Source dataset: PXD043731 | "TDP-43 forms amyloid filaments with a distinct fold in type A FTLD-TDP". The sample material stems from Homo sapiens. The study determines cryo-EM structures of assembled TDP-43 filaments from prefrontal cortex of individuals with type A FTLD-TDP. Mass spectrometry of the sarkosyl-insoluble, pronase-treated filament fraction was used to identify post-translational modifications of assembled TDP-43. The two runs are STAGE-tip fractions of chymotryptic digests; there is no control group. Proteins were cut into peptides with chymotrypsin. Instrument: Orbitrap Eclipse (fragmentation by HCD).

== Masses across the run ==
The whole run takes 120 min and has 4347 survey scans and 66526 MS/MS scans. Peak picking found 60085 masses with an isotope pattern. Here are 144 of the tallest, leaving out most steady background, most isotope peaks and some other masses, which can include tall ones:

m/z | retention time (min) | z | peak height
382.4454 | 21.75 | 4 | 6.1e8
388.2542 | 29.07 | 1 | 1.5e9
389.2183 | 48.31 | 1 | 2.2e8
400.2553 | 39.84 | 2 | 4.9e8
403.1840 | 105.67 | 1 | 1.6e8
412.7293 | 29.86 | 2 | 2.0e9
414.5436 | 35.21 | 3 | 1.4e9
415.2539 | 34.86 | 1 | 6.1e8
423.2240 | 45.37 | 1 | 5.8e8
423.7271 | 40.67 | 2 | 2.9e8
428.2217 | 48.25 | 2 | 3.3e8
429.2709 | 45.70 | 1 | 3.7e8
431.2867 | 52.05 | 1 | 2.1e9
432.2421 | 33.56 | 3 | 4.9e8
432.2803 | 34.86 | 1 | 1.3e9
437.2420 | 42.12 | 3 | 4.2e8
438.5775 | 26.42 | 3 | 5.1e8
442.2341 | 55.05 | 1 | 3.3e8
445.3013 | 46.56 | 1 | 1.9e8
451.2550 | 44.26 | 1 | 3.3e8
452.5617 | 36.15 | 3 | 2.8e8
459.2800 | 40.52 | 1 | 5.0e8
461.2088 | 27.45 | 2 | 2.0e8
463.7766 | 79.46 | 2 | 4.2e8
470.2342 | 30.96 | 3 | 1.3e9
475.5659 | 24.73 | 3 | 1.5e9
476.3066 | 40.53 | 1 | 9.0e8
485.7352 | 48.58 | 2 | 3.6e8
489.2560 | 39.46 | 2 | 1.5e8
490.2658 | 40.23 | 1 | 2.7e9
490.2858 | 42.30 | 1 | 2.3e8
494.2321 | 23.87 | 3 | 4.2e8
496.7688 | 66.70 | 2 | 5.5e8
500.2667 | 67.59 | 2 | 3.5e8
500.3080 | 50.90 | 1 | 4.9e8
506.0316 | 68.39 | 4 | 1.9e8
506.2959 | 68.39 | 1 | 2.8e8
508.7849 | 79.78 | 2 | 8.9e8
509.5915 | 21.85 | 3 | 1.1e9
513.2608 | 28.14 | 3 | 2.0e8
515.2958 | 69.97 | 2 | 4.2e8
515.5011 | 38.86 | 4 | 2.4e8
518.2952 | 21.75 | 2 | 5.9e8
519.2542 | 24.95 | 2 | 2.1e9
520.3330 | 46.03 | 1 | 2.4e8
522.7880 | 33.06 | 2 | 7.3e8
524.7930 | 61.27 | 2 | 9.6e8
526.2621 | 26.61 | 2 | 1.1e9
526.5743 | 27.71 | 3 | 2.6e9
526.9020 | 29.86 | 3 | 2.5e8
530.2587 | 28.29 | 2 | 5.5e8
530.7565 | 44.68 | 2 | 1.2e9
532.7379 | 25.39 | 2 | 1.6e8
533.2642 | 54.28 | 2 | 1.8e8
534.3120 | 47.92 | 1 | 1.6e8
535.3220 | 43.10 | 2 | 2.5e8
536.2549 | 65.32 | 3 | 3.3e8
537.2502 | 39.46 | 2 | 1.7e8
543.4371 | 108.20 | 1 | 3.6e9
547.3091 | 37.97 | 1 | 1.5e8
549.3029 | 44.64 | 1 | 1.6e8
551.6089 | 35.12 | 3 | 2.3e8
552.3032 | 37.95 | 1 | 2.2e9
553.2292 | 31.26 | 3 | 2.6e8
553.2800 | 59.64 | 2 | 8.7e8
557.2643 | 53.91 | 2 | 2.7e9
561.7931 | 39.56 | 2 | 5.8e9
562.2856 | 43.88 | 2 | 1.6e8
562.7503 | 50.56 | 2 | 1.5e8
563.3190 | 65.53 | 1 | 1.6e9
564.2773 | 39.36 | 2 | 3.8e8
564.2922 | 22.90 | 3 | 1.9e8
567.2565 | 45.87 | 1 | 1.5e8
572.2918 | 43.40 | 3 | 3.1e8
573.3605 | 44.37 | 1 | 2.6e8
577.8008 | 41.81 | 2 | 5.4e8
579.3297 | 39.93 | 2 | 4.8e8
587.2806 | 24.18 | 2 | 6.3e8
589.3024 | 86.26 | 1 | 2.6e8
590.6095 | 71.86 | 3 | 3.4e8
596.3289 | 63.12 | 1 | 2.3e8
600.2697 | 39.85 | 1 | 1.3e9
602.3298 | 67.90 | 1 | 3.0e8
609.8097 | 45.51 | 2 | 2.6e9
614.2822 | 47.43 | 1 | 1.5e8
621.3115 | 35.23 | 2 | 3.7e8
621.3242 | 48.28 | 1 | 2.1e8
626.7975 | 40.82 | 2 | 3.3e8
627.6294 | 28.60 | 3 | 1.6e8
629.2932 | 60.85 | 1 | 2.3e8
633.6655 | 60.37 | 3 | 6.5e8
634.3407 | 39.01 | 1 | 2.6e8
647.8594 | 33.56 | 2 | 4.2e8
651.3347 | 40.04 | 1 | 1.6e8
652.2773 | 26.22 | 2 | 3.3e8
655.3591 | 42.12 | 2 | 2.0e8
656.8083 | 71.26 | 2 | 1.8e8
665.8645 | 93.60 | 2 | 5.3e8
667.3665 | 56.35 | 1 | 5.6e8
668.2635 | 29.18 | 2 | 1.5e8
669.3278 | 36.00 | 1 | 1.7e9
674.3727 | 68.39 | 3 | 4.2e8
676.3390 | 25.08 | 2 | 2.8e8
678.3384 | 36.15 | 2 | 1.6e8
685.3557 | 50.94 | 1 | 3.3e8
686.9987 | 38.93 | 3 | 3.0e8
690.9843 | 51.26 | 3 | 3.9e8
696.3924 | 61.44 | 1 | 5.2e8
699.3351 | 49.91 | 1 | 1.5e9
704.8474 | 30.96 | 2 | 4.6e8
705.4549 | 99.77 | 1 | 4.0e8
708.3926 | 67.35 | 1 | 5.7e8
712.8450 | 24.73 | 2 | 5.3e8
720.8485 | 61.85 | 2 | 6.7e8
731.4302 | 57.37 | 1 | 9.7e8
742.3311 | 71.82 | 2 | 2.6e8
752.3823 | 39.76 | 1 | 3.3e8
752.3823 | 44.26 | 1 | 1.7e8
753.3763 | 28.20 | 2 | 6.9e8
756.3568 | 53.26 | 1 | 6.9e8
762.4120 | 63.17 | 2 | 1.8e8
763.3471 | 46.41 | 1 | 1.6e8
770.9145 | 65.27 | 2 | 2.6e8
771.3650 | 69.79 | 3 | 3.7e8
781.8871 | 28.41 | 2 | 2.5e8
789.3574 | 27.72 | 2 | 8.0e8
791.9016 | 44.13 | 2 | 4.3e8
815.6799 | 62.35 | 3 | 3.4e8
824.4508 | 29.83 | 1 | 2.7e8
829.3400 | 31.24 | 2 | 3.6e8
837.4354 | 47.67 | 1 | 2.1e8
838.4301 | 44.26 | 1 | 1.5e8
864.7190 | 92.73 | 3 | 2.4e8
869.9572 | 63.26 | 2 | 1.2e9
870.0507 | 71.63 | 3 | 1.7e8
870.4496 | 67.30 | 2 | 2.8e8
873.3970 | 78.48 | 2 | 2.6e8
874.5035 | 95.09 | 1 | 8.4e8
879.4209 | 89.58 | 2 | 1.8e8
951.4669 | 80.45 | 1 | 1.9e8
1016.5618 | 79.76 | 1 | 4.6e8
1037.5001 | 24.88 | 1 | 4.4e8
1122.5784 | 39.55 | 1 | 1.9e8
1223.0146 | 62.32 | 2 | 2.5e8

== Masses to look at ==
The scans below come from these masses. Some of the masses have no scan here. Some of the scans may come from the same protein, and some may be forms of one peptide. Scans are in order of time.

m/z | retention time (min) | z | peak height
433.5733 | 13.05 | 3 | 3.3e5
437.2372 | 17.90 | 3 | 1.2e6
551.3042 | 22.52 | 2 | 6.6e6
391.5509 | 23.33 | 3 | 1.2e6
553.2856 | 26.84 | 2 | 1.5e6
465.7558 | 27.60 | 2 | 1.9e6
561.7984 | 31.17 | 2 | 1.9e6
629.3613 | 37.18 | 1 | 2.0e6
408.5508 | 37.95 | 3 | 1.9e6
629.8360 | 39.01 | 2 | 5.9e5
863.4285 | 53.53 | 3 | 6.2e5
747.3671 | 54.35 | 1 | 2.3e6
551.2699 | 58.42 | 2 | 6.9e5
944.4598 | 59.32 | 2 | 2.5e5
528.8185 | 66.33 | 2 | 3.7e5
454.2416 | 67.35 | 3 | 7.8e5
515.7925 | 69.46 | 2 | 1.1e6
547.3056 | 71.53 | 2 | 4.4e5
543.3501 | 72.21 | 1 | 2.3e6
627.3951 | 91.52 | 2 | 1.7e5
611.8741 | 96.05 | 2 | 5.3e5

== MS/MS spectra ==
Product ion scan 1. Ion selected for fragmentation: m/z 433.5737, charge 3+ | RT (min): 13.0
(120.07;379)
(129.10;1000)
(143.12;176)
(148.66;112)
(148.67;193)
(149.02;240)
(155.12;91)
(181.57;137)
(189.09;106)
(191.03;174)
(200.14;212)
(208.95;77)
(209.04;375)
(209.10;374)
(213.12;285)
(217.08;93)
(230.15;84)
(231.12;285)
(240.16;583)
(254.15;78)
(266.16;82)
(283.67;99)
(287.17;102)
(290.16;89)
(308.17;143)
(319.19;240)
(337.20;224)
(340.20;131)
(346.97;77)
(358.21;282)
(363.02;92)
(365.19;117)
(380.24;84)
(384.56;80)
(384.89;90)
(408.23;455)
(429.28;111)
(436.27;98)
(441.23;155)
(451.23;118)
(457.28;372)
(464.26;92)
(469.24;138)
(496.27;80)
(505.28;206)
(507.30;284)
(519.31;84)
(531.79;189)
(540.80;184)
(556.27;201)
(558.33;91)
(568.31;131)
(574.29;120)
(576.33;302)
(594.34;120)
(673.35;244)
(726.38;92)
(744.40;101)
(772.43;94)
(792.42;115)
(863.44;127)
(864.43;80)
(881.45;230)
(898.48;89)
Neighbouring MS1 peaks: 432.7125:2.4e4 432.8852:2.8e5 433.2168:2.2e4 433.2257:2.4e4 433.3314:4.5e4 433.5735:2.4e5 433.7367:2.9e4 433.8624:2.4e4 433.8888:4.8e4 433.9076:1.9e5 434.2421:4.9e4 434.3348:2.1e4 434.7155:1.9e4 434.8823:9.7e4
ID: AKHAVSEGTKAVT
Chance of being right: 0.99
Alternatives: -
Source protein: Histone H2B type 1-D (H2BC5, P58876) (or a close relative)
Peaks accounted for: 408.23 is b4, 120.07 is y1, 576.33 is y6, 507.30 is b5, 358.21 is GTKA internal, 319.19 is b3-H2O, 881.45 is b9, 337.20 is b3, 200.14 is b2, 505.28 is b10++, 531.79 is b11-H2O++, 540.80 is b11++, 441.23 is b9++, 308.17 is HAV internal, 863.44 is b9-H2O, 594.34 is b6, 792.42 is y8, 287.17 is GTK internal, 436.27 is KHAV internal, 558.33 is y6-H2O, 519.31 is y5, 380.24 is a4, 496.27 is b10-H2O++, 254.15 is b5++

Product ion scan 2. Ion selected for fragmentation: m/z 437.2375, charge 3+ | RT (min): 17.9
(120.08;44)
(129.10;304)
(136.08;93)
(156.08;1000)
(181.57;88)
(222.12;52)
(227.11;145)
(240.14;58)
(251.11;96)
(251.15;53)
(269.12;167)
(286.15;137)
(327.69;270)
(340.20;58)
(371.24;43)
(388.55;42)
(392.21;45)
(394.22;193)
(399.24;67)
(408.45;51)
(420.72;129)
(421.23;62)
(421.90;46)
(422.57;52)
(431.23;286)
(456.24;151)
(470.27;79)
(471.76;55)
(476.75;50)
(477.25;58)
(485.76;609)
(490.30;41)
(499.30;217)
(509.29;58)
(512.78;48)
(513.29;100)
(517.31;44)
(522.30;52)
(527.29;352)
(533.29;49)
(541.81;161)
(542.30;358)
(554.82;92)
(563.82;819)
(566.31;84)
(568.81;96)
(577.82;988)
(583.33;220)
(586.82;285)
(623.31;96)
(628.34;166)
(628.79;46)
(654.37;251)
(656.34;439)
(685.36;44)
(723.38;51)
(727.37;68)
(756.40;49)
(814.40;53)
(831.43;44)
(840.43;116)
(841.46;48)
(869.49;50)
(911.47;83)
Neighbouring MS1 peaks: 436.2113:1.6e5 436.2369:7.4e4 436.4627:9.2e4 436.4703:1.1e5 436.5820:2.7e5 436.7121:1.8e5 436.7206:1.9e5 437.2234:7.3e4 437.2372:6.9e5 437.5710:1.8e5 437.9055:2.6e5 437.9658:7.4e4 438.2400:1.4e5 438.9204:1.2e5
ID: ERIAGEASRLAH
Chance of being right: 0.99
Alternatives: -
Source protein: Histone H2B type 1-D (H2BC5, P58876) (or a close relative)
Peaks accounted for: 156.08 is y1, 577.82 is b11++, 485.76 is b9++, 656.34 is b6, 542.30 is b10++, 527.29 is b5, 431.23 is precursor-H2O+++, 327.69 is y6++, 654.37 is y6, 583.33 is y5, 499.30 is a5, 394.22 is y11+++, 269.12 is b2-NH3, 628.34 is a6, 456.24 is y9++, 227.11 is y2, 286.15 is b2, 420.72 is y8++, 840.43 is y8, 568.81 is b11-H2O++, 566.31 is y5-NH3, 911.47 is y9, 470.27 is b4, 727.37 is b7, 399.24 is b3, 509.29 is b5-H2O, 340.20 is y3, 814.40 is b8, 476.75 is b9-H2O++, 533.29 is b10-H2O++, 512.78 is y10++, 392.21 is y7++, 371.24 is a3

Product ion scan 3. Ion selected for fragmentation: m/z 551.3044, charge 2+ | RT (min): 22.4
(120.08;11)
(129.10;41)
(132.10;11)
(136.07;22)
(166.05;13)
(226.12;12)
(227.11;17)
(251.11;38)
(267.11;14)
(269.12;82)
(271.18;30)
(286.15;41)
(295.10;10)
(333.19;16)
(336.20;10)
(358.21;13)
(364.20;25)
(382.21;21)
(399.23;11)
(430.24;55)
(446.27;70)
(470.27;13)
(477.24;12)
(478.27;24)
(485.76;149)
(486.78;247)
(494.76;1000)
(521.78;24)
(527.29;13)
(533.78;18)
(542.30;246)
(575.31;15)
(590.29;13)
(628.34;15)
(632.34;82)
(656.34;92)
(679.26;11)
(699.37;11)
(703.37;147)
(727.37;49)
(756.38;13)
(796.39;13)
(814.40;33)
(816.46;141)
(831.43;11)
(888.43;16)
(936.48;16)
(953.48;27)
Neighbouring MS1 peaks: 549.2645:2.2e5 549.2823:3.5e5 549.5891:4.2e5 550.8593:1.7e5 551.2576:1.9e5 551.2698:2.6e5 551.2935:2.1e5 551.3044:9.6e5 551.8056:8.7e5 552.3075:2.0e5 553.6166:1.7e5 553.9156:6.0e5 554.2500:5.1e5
Relative to scan 2, this peptide measures about 208.10 Da lighter. The peaks in common include that scan's b2, b3, b4, b5, b6, b7, b8 and b9++. Moved by the same mass: that scan's y3 to 132.10 (y1 here), y6 to 446.27 (y4 here), y8 to 632.34 (y6 here), y9 to 703.37 (y7 here).
ID: ERIAGEASRL
Chance of being right: 0.99
Alternatives: -
Source protein: Histone H2B type 1-D (H2BC5, P58876) (or a close relative)
Peaks accounted for: 486.78 is y9++, 542.30 is precursor-H2O++, 485.76 is b9++, 703.37 is y7, 816.46 is y8, 656.34 is b6, 269.12 is b2-NH3, 632.34 is y6, 446.27 is y4, 727.37 is b7, 286.15 is b2, 814.40 is b8, 271.18 is y2-NH3, 953.48 is b9-NH3, 478.27 is y9-NH3++, 382.21 is b3-NH3, 628.34 is a6, 575.31 is y5, 527.29 is b5, 358.21 is y3-NH3, 796.39 is b8-H2O, 470.27 is b4, 477.24 is b9-NH3++, 399.23 is b3, 132.10 is y1

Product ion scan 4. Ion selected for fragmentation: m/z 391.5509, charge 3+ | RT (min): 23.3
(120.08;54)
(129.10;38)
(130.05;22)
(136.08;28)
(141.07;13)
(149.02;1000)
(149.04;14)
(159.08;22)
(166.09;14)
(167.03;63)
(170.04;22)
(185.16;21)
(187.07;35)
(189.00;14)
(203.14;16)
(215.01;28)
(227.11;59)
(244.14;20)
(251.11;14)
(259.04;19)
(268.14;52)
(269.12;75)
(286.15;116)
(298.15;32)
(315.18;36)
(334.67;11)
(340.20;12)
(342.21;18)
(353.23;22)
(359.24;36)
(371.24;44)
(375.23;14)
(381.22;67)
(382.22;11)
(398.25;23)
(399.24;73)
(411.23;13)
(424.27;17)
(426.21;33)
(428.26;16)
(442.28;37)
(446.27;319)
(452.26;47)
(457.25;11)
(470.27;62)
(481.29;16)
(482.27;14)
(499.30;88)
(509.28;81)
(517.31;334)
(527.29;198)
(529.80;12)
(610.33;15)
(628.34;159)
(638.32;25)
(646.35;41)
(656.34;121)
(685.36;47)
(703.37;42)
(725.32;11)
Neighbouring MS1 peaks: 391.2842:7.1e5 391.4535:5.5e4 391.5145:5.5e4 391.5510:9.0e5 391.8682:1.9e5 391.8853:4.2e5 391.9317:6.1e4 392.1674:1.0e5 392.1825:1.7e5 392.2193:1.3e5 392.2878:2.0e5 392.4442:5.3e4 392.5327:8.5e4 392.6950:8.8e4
Against scan 3, the neutral mass is about 71.04 Da heavier. The peaks in common include scan 3's b2, b3, b4, b5 and b6. Moved by the same mass: scan 3's y1 to 203.14 (y2 here), y4 to 517.31 (y5 here), y5 to 646.35 (y6 here), y6 to 703.37 (y7 here).
ID: ERIAGEASRLA
Chance of being right: 0.99
Alternatives: -
Source protein: Histone H2B type 1-D (H2BC5, P58876) (or a close relative)
Peaks accounted for: 517.31 is y5, 446.27 is y4, 527.29 is b5, 628.34 is y6-H2O, 656.34 is b6, 286.15 is b2, 499.30 is y5-H2O, 509.28 is b5-H2O, 269.12 is b2-NH3, 399.24 is b3, 381.22 is b3-H2O, 470.27 is b4, 268.14 is b2-H2O, 452.26 is b4-H2O, 685.36 is y7-H2O, 371.24 is a3, 703.37 is y7, 646.35 is y6, 442.28 is a4, 359.24 is y3, 315.18 is ASR internal, 187.07 is GE internal, 638.32 is b6-H2O, 398.25 is RIAG internal, 159.08 is AS internal, 244.14 is SR internal, 342.21 is y3-NH3, 428.26 is y4-H2O, 203.14 is y2, 141.07 is AS-H2O internal

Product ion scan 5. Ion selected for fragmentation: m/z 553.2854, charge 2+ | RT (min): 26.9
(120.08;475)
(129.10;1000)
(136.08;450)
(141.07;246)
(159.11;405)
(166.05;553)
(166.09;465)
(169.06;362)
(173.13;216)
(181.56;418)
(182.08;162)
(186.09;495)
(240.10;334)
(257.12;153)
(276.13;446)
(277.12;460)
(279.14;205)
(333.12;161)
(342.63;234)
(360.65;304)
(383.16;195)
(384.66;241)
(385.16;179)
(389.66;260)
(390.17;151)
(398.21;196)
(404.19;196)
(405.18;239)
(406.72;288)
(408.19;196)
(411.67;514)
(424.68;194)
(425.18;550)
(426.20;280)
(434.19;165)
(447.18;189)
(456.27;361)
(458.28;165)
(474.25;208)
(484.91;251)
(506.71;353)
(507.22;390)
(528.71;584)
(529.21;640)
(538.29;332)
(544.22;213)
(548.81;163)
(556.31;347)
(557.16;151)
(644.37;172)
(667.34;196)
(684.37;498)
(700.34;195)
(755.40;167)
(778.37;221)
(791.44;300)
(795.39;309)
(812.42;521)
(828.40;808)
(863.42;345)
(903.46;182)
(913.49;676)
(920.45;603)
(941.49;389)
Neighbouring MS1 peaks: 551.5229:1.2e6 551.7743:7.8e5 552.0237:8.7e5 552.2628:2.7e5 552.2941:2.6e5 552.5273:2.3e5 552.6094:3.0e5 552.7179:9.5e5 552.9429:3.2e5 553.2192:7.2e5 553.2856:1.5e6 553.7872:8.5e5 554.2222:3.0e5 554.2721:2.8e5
ID: ANEKLQQQF
Chance of being right: 0.99
Alternatives: -
Source protein: Unconventional myosin-Va (MYO5A, Q9Y4I1) (or a close relative)
Peaks accounted for: 812.42 is b7, 684.37 is b6, 186.09 is b2, 120.08 is imm F, 166.09 is y1, 277.12 is y2-NH3, 276.13 is y2-H2O, 169.06 is b2-NH3, 556.31 is b5, 538.29 is b5-H2O, 791.44 is y6, 406.72 is b7++, 426.20 is b4-NH3, 405.18 is y3-NH3, 398.21 is b7-NH3++, 404.19 is y3-H2O, 667.34 is b6-NH3, 903.46 is y7-NH3

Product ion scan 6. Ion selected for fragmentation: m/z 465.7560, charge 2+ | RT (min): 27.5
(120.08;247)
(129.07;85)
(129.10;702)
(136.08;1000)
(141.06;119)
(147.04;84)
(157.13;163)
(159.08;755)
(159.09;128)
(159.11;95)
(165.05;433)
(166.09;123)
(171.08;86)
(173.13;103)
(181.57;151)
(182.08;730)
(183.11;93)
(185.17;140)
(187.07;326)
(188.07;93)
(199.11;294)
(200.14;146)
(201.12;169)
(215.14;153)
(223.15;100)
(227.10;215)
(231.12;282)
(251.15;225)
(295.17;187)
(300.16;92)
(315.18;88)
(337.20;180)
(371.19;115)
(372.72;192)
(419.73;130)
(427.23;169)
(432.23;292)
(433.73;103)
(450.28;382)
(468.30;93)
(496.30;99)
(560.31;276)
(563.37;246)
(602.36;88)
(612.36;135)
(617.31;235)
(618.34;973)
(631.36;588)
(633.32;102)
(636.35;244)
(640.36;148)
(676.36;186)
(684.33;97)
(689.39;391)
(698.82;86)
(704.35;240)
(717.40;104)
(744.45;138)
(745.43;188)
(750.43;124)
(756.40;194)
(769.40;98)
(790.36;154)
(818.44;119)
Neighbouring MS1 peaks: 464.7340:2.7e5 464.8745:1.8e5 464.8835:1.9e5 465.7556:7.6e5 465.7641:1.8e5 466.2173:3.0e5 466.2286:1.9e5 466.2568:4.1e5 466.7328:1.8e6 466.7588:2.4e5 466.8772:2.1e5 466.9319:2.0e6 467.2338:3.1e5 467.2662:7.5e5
ID: DALAKHIY
Chance of being right: 0.99
Alternatives: -
Source protein: Unconventional myosin-Va (MYO5A, Q9Y4I1)
Peaks accounted for: 136.08 is imm Y, 618.34 is b6-H2O, 159.08 is a2, 182.08 is y1, 631.36 is y5, 450.28 is LAKH internal, 187.07 is b2, 432.23 is y3, 560.31 is y4, 636.35 is b6, 251.15 is HI internal, 372.72 is y6++, 295.17 is y2, 337.20 is AKH internal, 200.14 is AK internal, 744.45 is y6, 371.19 is b4, 223.15 is HI-CO internal, 300.16 is b3

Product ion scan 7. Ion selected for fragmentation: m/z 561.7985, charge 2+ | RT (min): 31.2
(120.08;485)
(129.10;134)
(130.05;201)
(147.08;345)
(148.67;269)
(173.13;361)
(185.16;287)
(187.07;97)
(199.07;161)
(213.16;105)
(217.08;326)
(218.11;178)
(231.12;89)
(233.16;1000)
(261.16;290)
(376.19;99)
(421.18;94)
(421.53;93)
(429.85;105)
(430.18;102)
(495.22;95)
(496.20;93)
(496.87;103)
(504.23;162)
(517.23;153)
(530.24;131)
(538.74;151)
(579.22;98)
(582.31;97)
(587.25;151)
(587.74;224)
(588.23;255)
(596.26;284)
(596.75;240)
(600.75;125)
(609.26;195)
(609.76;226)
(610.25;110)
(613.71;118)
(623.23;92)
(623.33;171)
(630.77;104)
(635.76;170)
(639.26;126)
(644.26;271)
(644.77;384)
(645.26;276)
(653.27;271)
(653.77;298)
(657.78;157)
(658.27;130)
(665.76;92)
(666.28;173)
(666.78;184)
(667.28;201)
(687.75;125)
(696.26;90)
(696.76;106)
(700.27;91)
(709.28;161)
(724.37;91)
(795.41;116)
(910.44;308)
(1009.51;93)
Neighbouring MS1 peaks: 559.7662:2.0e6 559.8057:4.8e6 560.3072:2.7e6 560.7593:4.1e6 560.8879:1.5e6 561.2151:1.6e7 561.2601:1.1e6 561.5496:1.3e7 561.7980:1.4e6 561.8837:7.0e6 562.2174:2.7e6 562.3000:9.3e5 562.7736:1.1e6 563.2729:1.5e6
ID: IVDNVNQALH
Chance of being right: 0.80
Alternatives: -
Source protein: Unconventional myosin-Va (MYO5A, Q9Y4I1), if the peptide is right
Peaks accounted for: 910.44 is y8, 185.16 is a2, 795.41 is y7, 213.16 is b2, 1009.51 is y9

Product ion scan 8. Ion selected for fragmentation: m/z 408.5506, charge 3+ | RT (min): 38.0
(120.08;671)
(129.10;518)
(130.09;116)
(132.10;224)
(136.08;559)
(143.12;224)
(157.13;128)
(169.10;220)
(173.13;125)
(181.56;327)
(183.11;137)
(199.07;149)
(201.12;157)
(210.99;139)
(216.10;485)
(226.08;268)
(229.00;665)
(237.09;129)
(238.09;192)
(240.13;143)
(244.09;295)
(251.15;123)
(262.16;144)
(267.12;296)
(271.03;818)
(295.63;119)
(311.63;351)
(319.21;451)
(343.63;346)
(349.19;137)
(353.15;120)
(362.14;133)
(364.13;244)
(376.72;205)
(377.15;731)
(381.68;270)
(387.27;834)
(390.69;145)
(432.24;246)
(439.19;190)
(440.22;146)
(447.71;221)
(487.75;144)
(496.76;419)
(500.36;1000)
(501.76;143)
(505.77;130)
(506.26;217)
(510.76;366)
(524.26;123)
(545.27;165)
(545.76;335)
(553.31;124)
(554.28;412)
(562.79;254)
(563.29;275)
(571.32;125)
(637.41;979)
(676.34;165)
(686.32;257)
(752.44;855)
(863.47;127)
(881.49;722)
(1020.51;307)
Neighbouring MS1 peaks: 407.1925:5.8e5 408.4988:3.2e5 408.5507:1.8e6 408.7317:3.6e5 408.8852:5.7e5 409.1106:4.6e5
ID: VNEEDHLRVI
Chance of being right: 0.99
Alternatives: -
Source protein: Creatine kinase B-type (CKB, P12277) (or a close relative)
Peaks accounted for: 500.36 is y4, 637.41 is y5, 752.44 is y6, 387.27 is y3, 881.49 is y7, 319.21 is y5++, 496.76 is y8-H2O++, 554.28 is y9-NH3++, 563.29 is y9++ isotope, 562.79 is y9++, 432.24 is y7-H2O++, 132.10 is y1, 376.72 is y6++, 505.77 is y8++, 863.47 is y7-H2O

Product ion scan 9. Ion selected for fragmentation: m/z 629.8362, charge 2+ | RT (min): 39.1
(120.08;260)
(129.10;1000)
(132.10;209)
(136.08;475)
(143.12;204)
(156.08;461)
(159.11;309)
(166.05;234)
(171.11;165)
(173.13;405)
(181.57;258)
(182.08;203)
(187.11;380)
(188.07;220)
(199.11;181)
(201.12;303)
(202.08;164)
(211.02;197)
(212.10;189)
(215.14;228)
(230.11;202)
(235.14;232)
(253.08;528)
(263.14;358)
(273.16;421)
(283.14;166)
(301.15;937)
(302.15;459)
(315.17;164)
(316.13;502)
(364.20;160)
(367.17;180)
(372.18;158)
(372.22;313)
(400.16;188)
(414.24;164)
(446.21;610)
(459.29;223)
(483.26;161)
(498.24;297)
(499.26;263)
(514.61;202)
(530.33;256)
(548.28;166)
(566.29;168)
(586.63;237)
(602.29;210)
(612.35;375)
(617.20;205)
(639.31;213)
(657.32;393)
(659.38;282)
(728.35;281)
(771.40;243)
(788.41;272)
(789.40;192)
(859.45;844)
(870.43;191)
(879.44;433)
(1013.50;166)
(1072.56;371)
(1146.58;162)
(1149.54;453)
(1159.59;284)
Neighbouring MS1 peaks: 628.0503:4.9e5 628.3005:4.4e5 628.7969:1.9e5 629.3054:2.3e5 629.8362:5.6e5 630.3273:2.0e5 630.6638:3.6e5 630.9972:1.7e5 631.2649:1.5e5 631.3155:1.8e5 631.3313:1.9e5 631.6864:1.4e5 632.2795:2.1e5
ID: VSGGVAEEAKQAL
Chance of being right: 0.99
Alternatives: -
Source protein: 2-iminobutanoate/2-iminopropanoate deaminase (RIDA, P52758)
Peaks accounted for: 301.15 is b4, 859.45 is y8, 273.16 is a4, 187.11 is b2, 1072.56 is y11, 159.11 is a2, 1159.59 is y12, 659.38 is y6, 788.41 is y7, 530.33 is y5, 459.29 is y4, 132.10 is y1, 283.14 is b4-H2O, 202.08 is SGG internal

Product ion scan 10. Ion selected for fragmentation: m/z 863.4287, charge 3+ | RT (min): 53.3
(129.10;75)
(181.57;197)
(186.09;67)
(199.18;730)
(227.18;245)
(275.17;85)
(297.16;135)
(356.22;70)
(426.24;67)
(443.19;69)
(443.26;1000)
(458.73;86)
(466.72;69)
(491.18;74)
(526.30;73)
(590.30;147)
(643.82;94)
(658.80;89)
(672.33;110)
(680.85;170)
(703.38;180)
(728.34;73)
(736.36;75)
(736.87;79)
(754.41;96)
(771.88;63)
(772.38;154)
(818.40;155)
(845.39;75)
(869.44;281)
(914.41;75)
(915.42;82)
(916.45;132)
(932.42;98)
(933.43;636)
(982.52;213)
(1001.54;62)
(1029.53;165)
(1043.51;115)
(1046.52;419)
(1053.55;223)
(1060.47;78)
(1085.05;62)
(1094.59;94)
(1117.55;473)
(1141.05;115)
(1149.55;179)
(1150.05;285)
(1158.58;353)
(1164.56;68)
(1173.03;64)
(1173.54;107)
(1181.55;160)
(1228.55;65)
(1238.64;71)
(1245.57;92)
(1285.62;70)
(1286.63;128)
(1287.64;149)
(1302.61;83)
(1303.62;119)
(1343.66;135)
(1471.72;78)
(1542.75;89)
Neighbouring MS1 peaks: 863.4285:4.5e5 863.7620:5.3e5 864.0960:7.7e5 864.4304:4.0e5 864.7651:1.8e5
ID: LIEM[Oxidation]EQRLEQGQAIDDLM[Oxidation]PAQK
Chance of being right: 0.99
Alternatives: -
Source protein: Creatine kinase B-type (CKB, P12277)
Peaks accounted for: 443.26 is y4, 199.18 is a2, 933.43 is y8, 1117.55 is y10, 1046.52 is y9, 1158.58 is b9, 1150.05 is y20-CH4SO++ isotope, 869.44 is y8-CH4SO, 227.18 is b2, 1053.55 is y10-CH4SO, 982.52 is y9-CH4SO, 703.38 is y6, 1149.55 is y20-CH4SO++, 1029.53 is b8, 1181.55 is y20++, 818.40 is y7, 1287.64 is b10 isotope, 590.30 is y5, 1343.66 is b11, 297.16 is PAQ internal, 916.45 is b7, 1286.63 is b10, 1043.51 is y18++, 672.33 is b11++, 1173.54 is y20-NH3++ isotope, 754.41 is y7-CH4SO, 643.82 is b10++, 1094.59 is b9-CH4SO, 1542.75 is b13, 458.73 is b7++, 275.17 is y2, 915.42 is y8-H2O, 736.87 is b12++ isotope, 1471.72 is b12, 129.10 is y1-H2O, 736.36 is b12++, 491.18 is DDLM[Oxidation] internal, 526.30 is y5-CH4SO, 1238.64 is y12-CH4SO, 356.22 is b3, 1285.62 is y12-NH3, 426.24 is y4-NH3, 186.09 is QG internal, 1173.03 is y20-NH3++, 771.88 is b13++, 1001.54 is a8

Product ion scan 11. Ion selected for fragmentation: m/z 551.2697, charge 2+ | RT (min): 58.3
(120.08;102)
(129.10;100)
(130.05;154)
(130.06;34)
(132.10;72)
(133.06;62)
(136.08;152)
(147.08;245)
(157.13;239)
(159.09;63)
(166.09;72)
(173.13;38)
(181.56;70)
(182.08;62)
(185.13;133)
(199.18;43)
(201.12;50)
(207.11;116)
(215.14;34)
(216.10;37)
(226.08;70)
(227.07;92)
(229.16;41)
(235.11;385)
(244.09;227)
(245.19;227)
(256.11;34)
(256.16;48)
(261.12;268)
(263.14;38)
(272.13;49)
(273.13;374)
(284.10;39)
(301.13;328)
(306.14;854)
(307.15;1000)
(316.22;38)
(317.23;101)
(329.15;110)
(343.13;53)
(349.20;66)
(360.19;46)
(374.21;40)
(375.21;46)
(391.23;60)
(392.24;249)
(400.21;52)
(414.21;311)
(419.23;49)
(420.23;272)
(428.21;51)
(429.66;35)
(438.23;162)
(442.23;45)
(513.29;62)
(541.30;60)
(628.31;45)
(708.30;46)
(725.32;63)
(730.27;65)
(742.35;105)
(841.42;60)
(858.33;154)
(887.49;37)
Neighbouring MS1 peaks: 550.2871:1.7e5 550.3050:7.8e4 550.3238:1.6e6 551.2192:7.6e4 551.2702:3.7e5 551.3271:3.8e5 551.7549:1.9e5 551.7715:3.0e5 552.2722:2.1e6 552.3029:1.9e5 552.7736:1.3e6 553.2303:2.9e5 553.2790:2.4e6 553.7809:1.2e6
ID: NWIVDNVNQ
Chance of being right: 0.99
Alternatives: -
Source protein: Unconventional myosin-Va (MYO5A, Q9Y4I1)
Peaks accounted for: 273.13 is a2, 301.13 is b2, 414.21 is b3, 261.12 is y2, 147.08 is y1, 244.09 is y2-NH3, 130.05 is y1-NH3, 329.15 is VDN internal, 742.35 is b6, 159.09 is imm W, 725.32 is b6-NH3, 513.29 is b4, 841.42 is b7, 360.19 is y3, 442.23 is IVDN internal, 628.31 is b5, 284.10 is b2-NH3

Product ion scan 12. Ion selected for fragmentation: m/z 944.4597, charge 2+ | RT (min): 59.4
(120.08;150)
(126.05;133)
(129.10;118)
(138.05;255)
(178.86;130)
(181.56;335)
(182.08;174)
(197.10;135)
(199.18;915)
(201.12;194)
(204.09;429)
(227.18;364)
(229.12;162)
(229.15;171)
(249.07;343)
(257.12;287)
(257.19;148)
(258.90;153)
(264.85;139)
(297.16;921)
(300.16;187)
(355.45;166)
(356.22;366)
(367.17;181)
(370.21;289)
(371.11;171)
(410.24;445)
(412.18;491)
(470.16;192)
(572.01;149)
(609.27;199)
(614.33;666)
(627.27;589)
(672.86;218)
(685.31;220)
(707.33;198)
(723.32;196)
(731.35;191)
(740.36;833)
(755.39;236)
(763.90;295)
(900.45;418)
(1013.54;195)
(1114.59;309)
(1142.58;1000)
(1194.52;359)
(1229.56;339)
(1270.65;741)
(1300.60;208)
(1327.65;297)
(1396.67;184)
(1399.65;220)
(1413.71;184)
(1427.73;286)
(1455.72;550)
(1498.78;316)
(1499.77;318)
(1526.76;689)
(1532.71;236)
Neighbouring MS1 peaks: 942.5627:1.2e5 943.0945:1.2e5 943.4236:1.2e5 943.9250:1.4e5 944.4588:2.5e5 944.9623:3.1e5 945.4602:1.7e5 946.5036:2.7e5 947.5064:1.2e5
ID: LIEMEQRLEQGQAIDD
Chance of being right: 0.99
Alternatives: -
Source protein: Creatine kinase B-type (CKB, P12277)
Peaks accounted for: 1142.58 is b9, 199.18 is a2, 1270.65 is b10, 1526.76 is b13, 1455.72 is b12, 900.45 is b7, 356.22 is b3, 227.18 is b2, 249.07 is y2, 1114.59 is a9, 1327.65 is b11, 763.90 is b13++, 370.21 is GQAI internal, 257.12 is GQA internal, 1427.73 is a12, 1532.71 is y13, 755.39 is b13-NH3++, 1013.54 is b8, 300.16 is AID internal

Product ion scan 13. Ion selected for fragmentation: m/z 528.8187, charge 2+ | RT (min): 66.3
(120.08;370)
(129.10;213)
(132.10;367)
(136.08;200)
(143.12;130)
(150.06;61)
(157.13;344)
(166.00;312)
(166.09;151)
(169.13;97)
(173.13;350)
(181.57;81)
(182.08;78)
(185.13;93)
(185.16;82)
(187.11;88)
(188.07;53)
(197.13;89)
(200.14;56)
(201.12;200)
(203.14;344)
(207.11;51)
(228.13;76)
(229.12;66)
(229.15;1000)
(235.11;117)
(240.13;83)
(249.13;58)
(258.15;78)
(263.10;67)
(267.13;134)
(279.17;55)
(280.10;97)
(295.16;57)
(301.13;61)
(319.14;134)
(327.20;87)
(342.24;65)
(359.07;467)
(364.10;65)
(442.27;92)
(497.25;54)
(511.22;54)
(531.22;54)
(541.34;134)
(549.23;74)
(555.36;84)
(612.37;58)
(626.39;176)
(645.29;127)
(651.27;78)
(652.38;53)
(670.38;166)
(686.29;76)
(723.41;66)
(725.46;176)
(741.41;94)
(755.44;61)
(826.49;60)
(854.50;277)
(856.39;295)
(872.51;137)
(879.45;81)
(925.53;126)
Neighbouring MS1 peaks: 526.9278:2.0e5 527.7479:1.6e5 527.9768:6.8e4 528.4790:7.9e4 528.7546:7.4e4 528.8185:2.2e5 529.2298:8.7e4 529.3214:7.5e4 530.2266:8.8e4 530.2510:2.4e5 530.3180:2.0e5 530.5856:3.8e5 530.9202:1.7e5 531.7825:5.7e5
ID: AIEKLAVEAL
Chance of being right: 0.99
Alternatives: -
Source protein: Creatine kinase B-type (CKB, P12277)
Peaks accounted for: 132.10 is y1, 157.13 is a2, 203.14 is y2, 854.50 is b8, 626.39 is b6, 725.46 is b7, 872.51 is y8, 925.53 is b9, 185.13 is b2, 442.27 is b4, 555.36 is b5

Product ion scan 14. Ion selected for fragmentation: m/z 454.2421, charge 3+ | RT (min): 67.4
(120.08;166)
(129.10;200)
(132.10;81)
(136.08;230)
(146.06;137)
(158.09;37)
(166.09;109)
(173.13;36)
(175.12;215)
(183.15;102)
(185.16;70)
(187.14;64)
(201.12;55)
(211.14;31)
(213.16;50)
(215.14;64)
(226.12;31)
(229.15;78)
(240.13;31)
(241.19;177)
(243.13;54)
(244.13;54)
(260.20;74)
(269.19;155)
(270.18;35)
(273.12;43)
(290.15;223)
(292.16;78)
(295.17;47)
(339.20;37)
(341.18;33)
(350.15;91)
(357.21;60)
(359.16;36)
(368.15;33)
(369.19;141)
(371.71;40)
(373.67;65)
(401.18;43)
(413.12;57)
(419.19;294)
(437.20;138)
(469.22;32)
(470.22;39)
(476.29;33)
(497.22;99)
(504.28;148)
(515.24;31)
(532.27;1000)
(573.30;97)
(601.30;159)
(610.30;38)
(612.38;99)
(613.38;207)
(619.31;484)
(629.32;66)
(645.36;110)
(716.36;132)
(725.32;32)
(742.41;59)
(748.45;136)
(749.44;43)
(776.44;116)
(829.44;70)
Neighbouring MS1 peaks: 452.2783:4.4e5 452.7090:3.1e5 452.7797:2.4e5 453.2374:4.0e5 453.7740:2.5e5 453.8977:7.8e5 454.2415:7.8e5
ID: KDLFDPIIEDR
Chance of being right: 0.99
Alternatives: -
Source protein: Creatine kinase B-type (CKB, P12277)
Peaks accounted for: 532.27 is y4, 619.31 is b5, 419.19 is y3, 290.15 is y2, 175.12 is y1, 120.08 is imm F, 601.30 is b5-H2O, 504.28 is b4, 716.36 is b6, 645.36 is y5, 183.15 is PI-CO internal, 829.44 is b7, 215.14 is IE-CO internal, 357.21 is b3, 742.41 is y6, 244.13 is b2, 243.13 is IE internal, 273.12 is y2-NH3, 401.18 is y3-H2O, 371.71 is y6++, 158.09 is y1-NH3, 339.20 is b3-H2O, 476.29 is a4, 515.24 is y4-NH3, 211.14 is PI internal, 226.12 is b2-H2O

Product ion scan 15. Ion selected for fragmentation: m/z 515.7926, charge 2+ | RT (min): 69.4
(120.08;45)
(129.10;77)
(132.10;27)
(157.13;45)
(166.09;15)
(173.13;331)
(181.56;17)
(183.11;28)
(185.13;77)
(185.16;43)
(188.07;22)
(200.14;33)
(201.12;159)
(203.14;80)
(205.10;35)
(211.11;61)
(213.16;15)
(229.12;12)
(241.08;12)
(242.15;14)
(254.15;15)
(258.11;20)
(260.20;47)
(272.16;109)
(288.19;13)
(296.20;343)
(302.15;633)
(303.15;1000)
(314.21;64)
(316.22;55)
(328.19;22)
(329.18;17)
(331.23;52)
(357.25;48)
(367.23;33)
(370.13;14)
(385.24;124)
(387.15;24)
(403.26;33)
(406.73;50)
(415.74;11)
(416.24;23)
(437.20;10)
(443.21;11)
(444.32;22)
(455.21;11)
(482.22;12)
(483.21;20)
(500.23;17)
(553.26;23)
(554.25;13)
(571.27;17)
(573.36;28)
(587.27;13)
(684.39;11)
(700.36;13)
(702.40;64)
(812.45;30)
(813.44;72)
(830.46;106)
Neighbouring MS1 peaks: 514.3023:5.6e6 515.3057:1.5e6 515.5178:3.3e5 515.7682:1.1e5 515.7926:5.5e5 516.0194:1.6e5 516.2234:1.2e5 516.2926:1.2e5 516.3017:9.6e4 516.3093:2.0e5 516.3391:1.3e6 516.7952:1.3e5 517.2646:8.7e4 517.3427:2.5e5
ID: SLQEEIAKL
Chance of being right: 0.99
Alternatives: -
Source protein: Unconventional myosin-Va (MYO5A, Q9Y4I1)
Peaks accounted for: 173.13 is a2, 201.12 is b2, 830.46 is y7, 813.44 is y7-NH3, 702.40 is y6, 314.21 is y3-NH3, 331.23 is y3, 406.73 is y7-H2O++, 260.20 is y2, 812.45 is y7-H2O, 183.11 is b2-H2O, 573.36 is y5, 132.10 is y1, 387.15 is QEE internal, 444.32 is y4, 329.18 is b3, 500.23 is LQEE internal, 587.27 is b5, 684.39 is y6-H2O, 415.74 is y7++, 443.21 is EEIA internal

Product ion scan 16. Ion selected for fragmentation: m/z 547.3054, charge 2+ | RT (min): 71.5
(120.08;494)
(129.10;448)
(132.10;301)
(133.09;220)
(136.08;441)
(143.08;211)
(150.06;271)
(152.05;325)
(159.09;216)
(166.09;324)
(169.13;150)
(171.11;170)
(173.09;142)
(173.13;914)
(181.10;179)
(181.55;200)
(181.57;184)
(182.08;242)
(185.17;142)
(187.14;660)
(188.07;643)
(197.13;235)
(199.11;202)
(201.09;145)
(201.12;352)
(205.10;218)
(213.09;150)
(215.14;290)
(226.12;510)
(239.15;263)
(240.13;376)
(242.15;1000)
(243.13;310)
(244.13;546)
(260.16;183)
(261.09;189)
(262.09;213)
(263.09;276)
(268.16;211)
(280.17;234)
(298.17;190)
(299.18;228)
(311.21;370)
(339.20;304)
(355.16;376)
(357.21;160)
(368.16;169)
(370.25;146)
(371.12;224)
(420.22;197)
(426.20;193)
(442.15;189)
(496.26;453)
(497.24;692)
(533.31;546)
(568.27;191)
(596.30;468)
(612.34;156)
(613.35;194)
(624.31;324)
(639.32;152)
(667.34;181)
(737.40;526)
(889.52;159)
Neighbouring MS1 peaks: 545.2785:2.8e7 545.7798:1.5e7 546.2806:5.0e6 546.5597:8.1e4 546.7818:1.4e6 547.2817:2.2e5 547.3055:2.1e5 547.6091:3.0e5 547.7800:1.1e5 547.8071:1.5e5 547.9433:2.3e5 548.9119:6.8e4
ID: AATIIQKYW
Chance of being right: 0.99
Alternatives: -
Source protein: Unconventional myosin-Va (MYO5A, Q9Y4I1)
Peaks accounted for: 244.13 is b3, 533.31 is IQKY internal, 737.40 is y5, 226.12 is b3-H2O, 496.26 is y3, 136.08 is imm Y, 624.31 is y4, 339.20 is b4-H2O, 205.10 is y1, 159.09 is imm W, 143.08 is b2, 420.22 is QKY internal, 368.16 is y2, 357.21 is b4, 889.52 is b8

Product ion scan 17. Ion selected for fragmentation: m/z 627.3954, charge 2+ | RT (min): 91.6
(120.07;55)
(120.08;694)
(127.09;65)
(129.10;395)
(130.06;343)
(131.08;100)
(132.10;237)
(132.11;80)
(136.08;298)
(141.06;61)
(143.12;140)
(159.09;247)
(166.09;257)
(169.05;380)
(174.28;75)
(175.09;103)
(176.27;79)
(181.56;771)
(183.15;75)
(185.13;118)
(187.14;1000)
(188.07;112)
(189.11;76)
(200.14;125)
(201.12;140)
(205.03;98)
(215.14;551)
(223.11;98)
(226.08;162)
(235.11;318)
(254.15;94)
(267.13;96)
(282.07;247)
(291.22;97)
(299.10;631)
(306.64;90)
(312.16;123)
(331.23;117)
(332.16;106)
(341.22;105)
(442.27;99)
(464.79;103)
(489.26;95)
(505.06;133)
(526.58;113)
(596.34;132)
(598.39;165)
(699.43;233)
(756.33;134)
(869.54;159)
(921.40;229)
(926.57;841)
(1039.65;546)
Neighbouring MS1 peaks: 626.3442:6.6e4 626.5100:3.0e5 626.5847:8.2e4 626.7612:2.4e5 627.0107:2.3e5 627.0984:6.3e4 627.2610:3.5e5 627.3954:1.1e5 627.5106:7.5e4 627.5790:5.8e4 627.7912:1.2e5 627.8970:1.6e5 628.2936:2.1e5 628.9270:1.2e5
ID: TLIGGITGPIAKL
Chance of being right: 0.99
Alternatives: -
Source protein: Protein S100-A16 (S100A16, Q96FQ6)
Peaks accounted for: 187.14 is a2, 926.57 is y10, 215.14 is b2, 1039.65 is y11, 132.10 is y1, 699.43 is y7, 598.39 is y6, 869.54 is y9, 331.23 is y3, 341.22 is y7-H2O++, 442.27 is b5

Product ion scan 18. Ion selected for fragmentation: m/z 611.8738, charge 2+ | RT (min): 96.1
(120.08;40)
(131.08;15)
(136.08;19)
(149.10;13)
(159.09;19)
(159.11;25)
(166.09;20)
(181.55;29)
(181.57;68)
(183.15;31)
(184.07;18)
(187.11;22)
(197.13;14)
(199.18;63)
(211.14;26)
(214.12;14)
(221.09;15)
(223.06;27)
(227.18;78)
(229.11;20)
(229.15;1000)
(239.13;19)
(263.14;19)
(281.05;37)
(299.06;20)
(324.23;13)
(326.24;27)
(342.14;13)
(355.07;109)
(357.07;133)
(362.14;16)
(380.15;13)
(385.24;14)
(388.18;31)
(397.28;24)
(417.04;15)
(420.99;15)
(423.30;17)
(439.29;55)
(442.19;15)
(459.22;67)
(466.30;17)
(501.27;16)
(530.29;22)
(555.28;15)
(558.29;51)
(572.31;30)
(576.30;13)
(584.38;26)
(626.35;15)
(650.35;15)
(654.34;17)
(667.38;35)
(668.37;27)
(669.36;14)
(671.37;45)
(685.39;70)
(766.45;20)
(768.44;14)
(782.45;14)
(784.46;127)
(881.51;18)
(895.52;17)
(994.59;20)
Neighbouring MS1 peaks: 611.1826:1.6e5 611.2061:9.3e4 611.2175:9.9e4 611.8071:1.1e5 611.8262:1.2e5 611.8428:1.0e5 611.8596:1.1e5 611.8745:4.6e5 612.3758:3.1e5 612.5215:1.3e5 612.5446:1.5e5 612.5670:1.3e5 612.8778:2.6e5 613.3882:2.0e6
ID: ILVASSNVPLPL
Chance of being right: 0.99
Alternatives: -
Source protein: Protein MAL2 (MAL2, Q969L2)
Peaks accounted for: 229.15 is y2, 784.46 is b8, 227.18 is b2, 685.39 is b7, 199.18 is a2, 439.29 is y4, 667.38 is b7-H2O, 388.18 is SSNV internal, 326.24 is b3, 668.37 is b7-NH3, 211.14 is y2-H2O, 397.28 is b4, 994.59 is b10, 766.45 is b8-H2O, 881.51 is b9, 466.30 is b5-H2O, 197.13 is VP internal, 214.12 is NV internal, 324.23 is y3-H2O

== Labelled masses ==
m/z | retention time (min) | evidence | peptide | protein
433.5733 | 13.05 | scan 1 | AKHAVSEGTKAVT | H2BC5 (or a close relative)
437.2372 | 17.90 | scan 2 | ERIAGEASRLAH | H2BC5 (or a close relative)
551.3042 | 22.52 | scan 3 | ERIAGEASRL | H2BC5 (or a close relative)
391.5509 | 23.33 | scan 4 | ERIAGEASRLA | H2BC5 (or a close relative)
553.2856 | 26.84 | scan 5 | ANEKLQQQF | MYO5A (or a close relative)
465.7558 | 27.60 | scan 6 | DALAKHIY | MYO5A
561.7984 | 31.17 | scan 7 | IVDNVNQALH (uncertain) | MYO5A, if the peptide is right
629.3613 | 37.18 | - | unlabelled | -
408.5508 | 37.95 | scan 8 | VNEEDHLRVI | CKB (or a close relative)
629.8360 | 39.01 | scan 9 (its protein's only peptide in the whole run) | VSGGVAEEAKQAL | RIDA (rests on one peptide)
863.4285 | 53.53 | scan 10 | LIEM[Oxidation]EQRLEQGQAIDDLM[Oxidation]PAQK | CKB
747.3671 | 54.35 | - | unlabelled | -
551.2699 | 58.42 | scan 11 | NWIVDNVNQ | MYO5A
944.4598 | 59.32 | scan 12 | LIEMEQRLEQGQAIDD | CKB
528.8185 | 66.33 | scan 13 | AIEKLAVEAL | CKB
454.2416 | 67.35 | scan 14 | KDLFDPIIEDR | CKB
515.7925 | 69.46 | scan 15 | SLQEEIAKL | MYO5A
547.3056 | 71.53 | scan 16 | AATIIQKYW | MYO5A
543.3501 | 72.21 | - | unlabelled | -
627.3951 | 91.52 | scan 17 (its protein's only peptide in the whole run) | TLIGGITGPIAKL | S100A16 (rests on one peptide)
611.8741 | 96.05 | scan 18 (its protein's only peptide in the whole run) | ILVASSNVPLPL | MAL2 (rests on one peptide)

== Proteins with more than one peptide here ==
- Scans 1, 2, 3 and 4: 4 peptides of Histone H2B type 1-D (H2BC5, P58876). These scans cover residues 72-83 and 108-120 of its 126 residues. Each could also come from a close relative.
- Scans 5, 6, 11, 15 and 16: 5 peptides of Unconventional myosin-Va (MYO5A, Q9Y4I1). These scans cover residues 401-408, 413-421, 457-465, 817-825 and 987-995 of its 1855 residues. 1 of the peptides could also come from a close relative. Scan 7 may belong here too.
- Scans 8, 10, 12, 13 and 14: 5 peptides of Creatine kinase B-type (CKB, P12277). These scans cover residues 86-96, 153-162, 229-238 and 360-381 of its 381 residues. 1 of the peptides could also come from a close relative.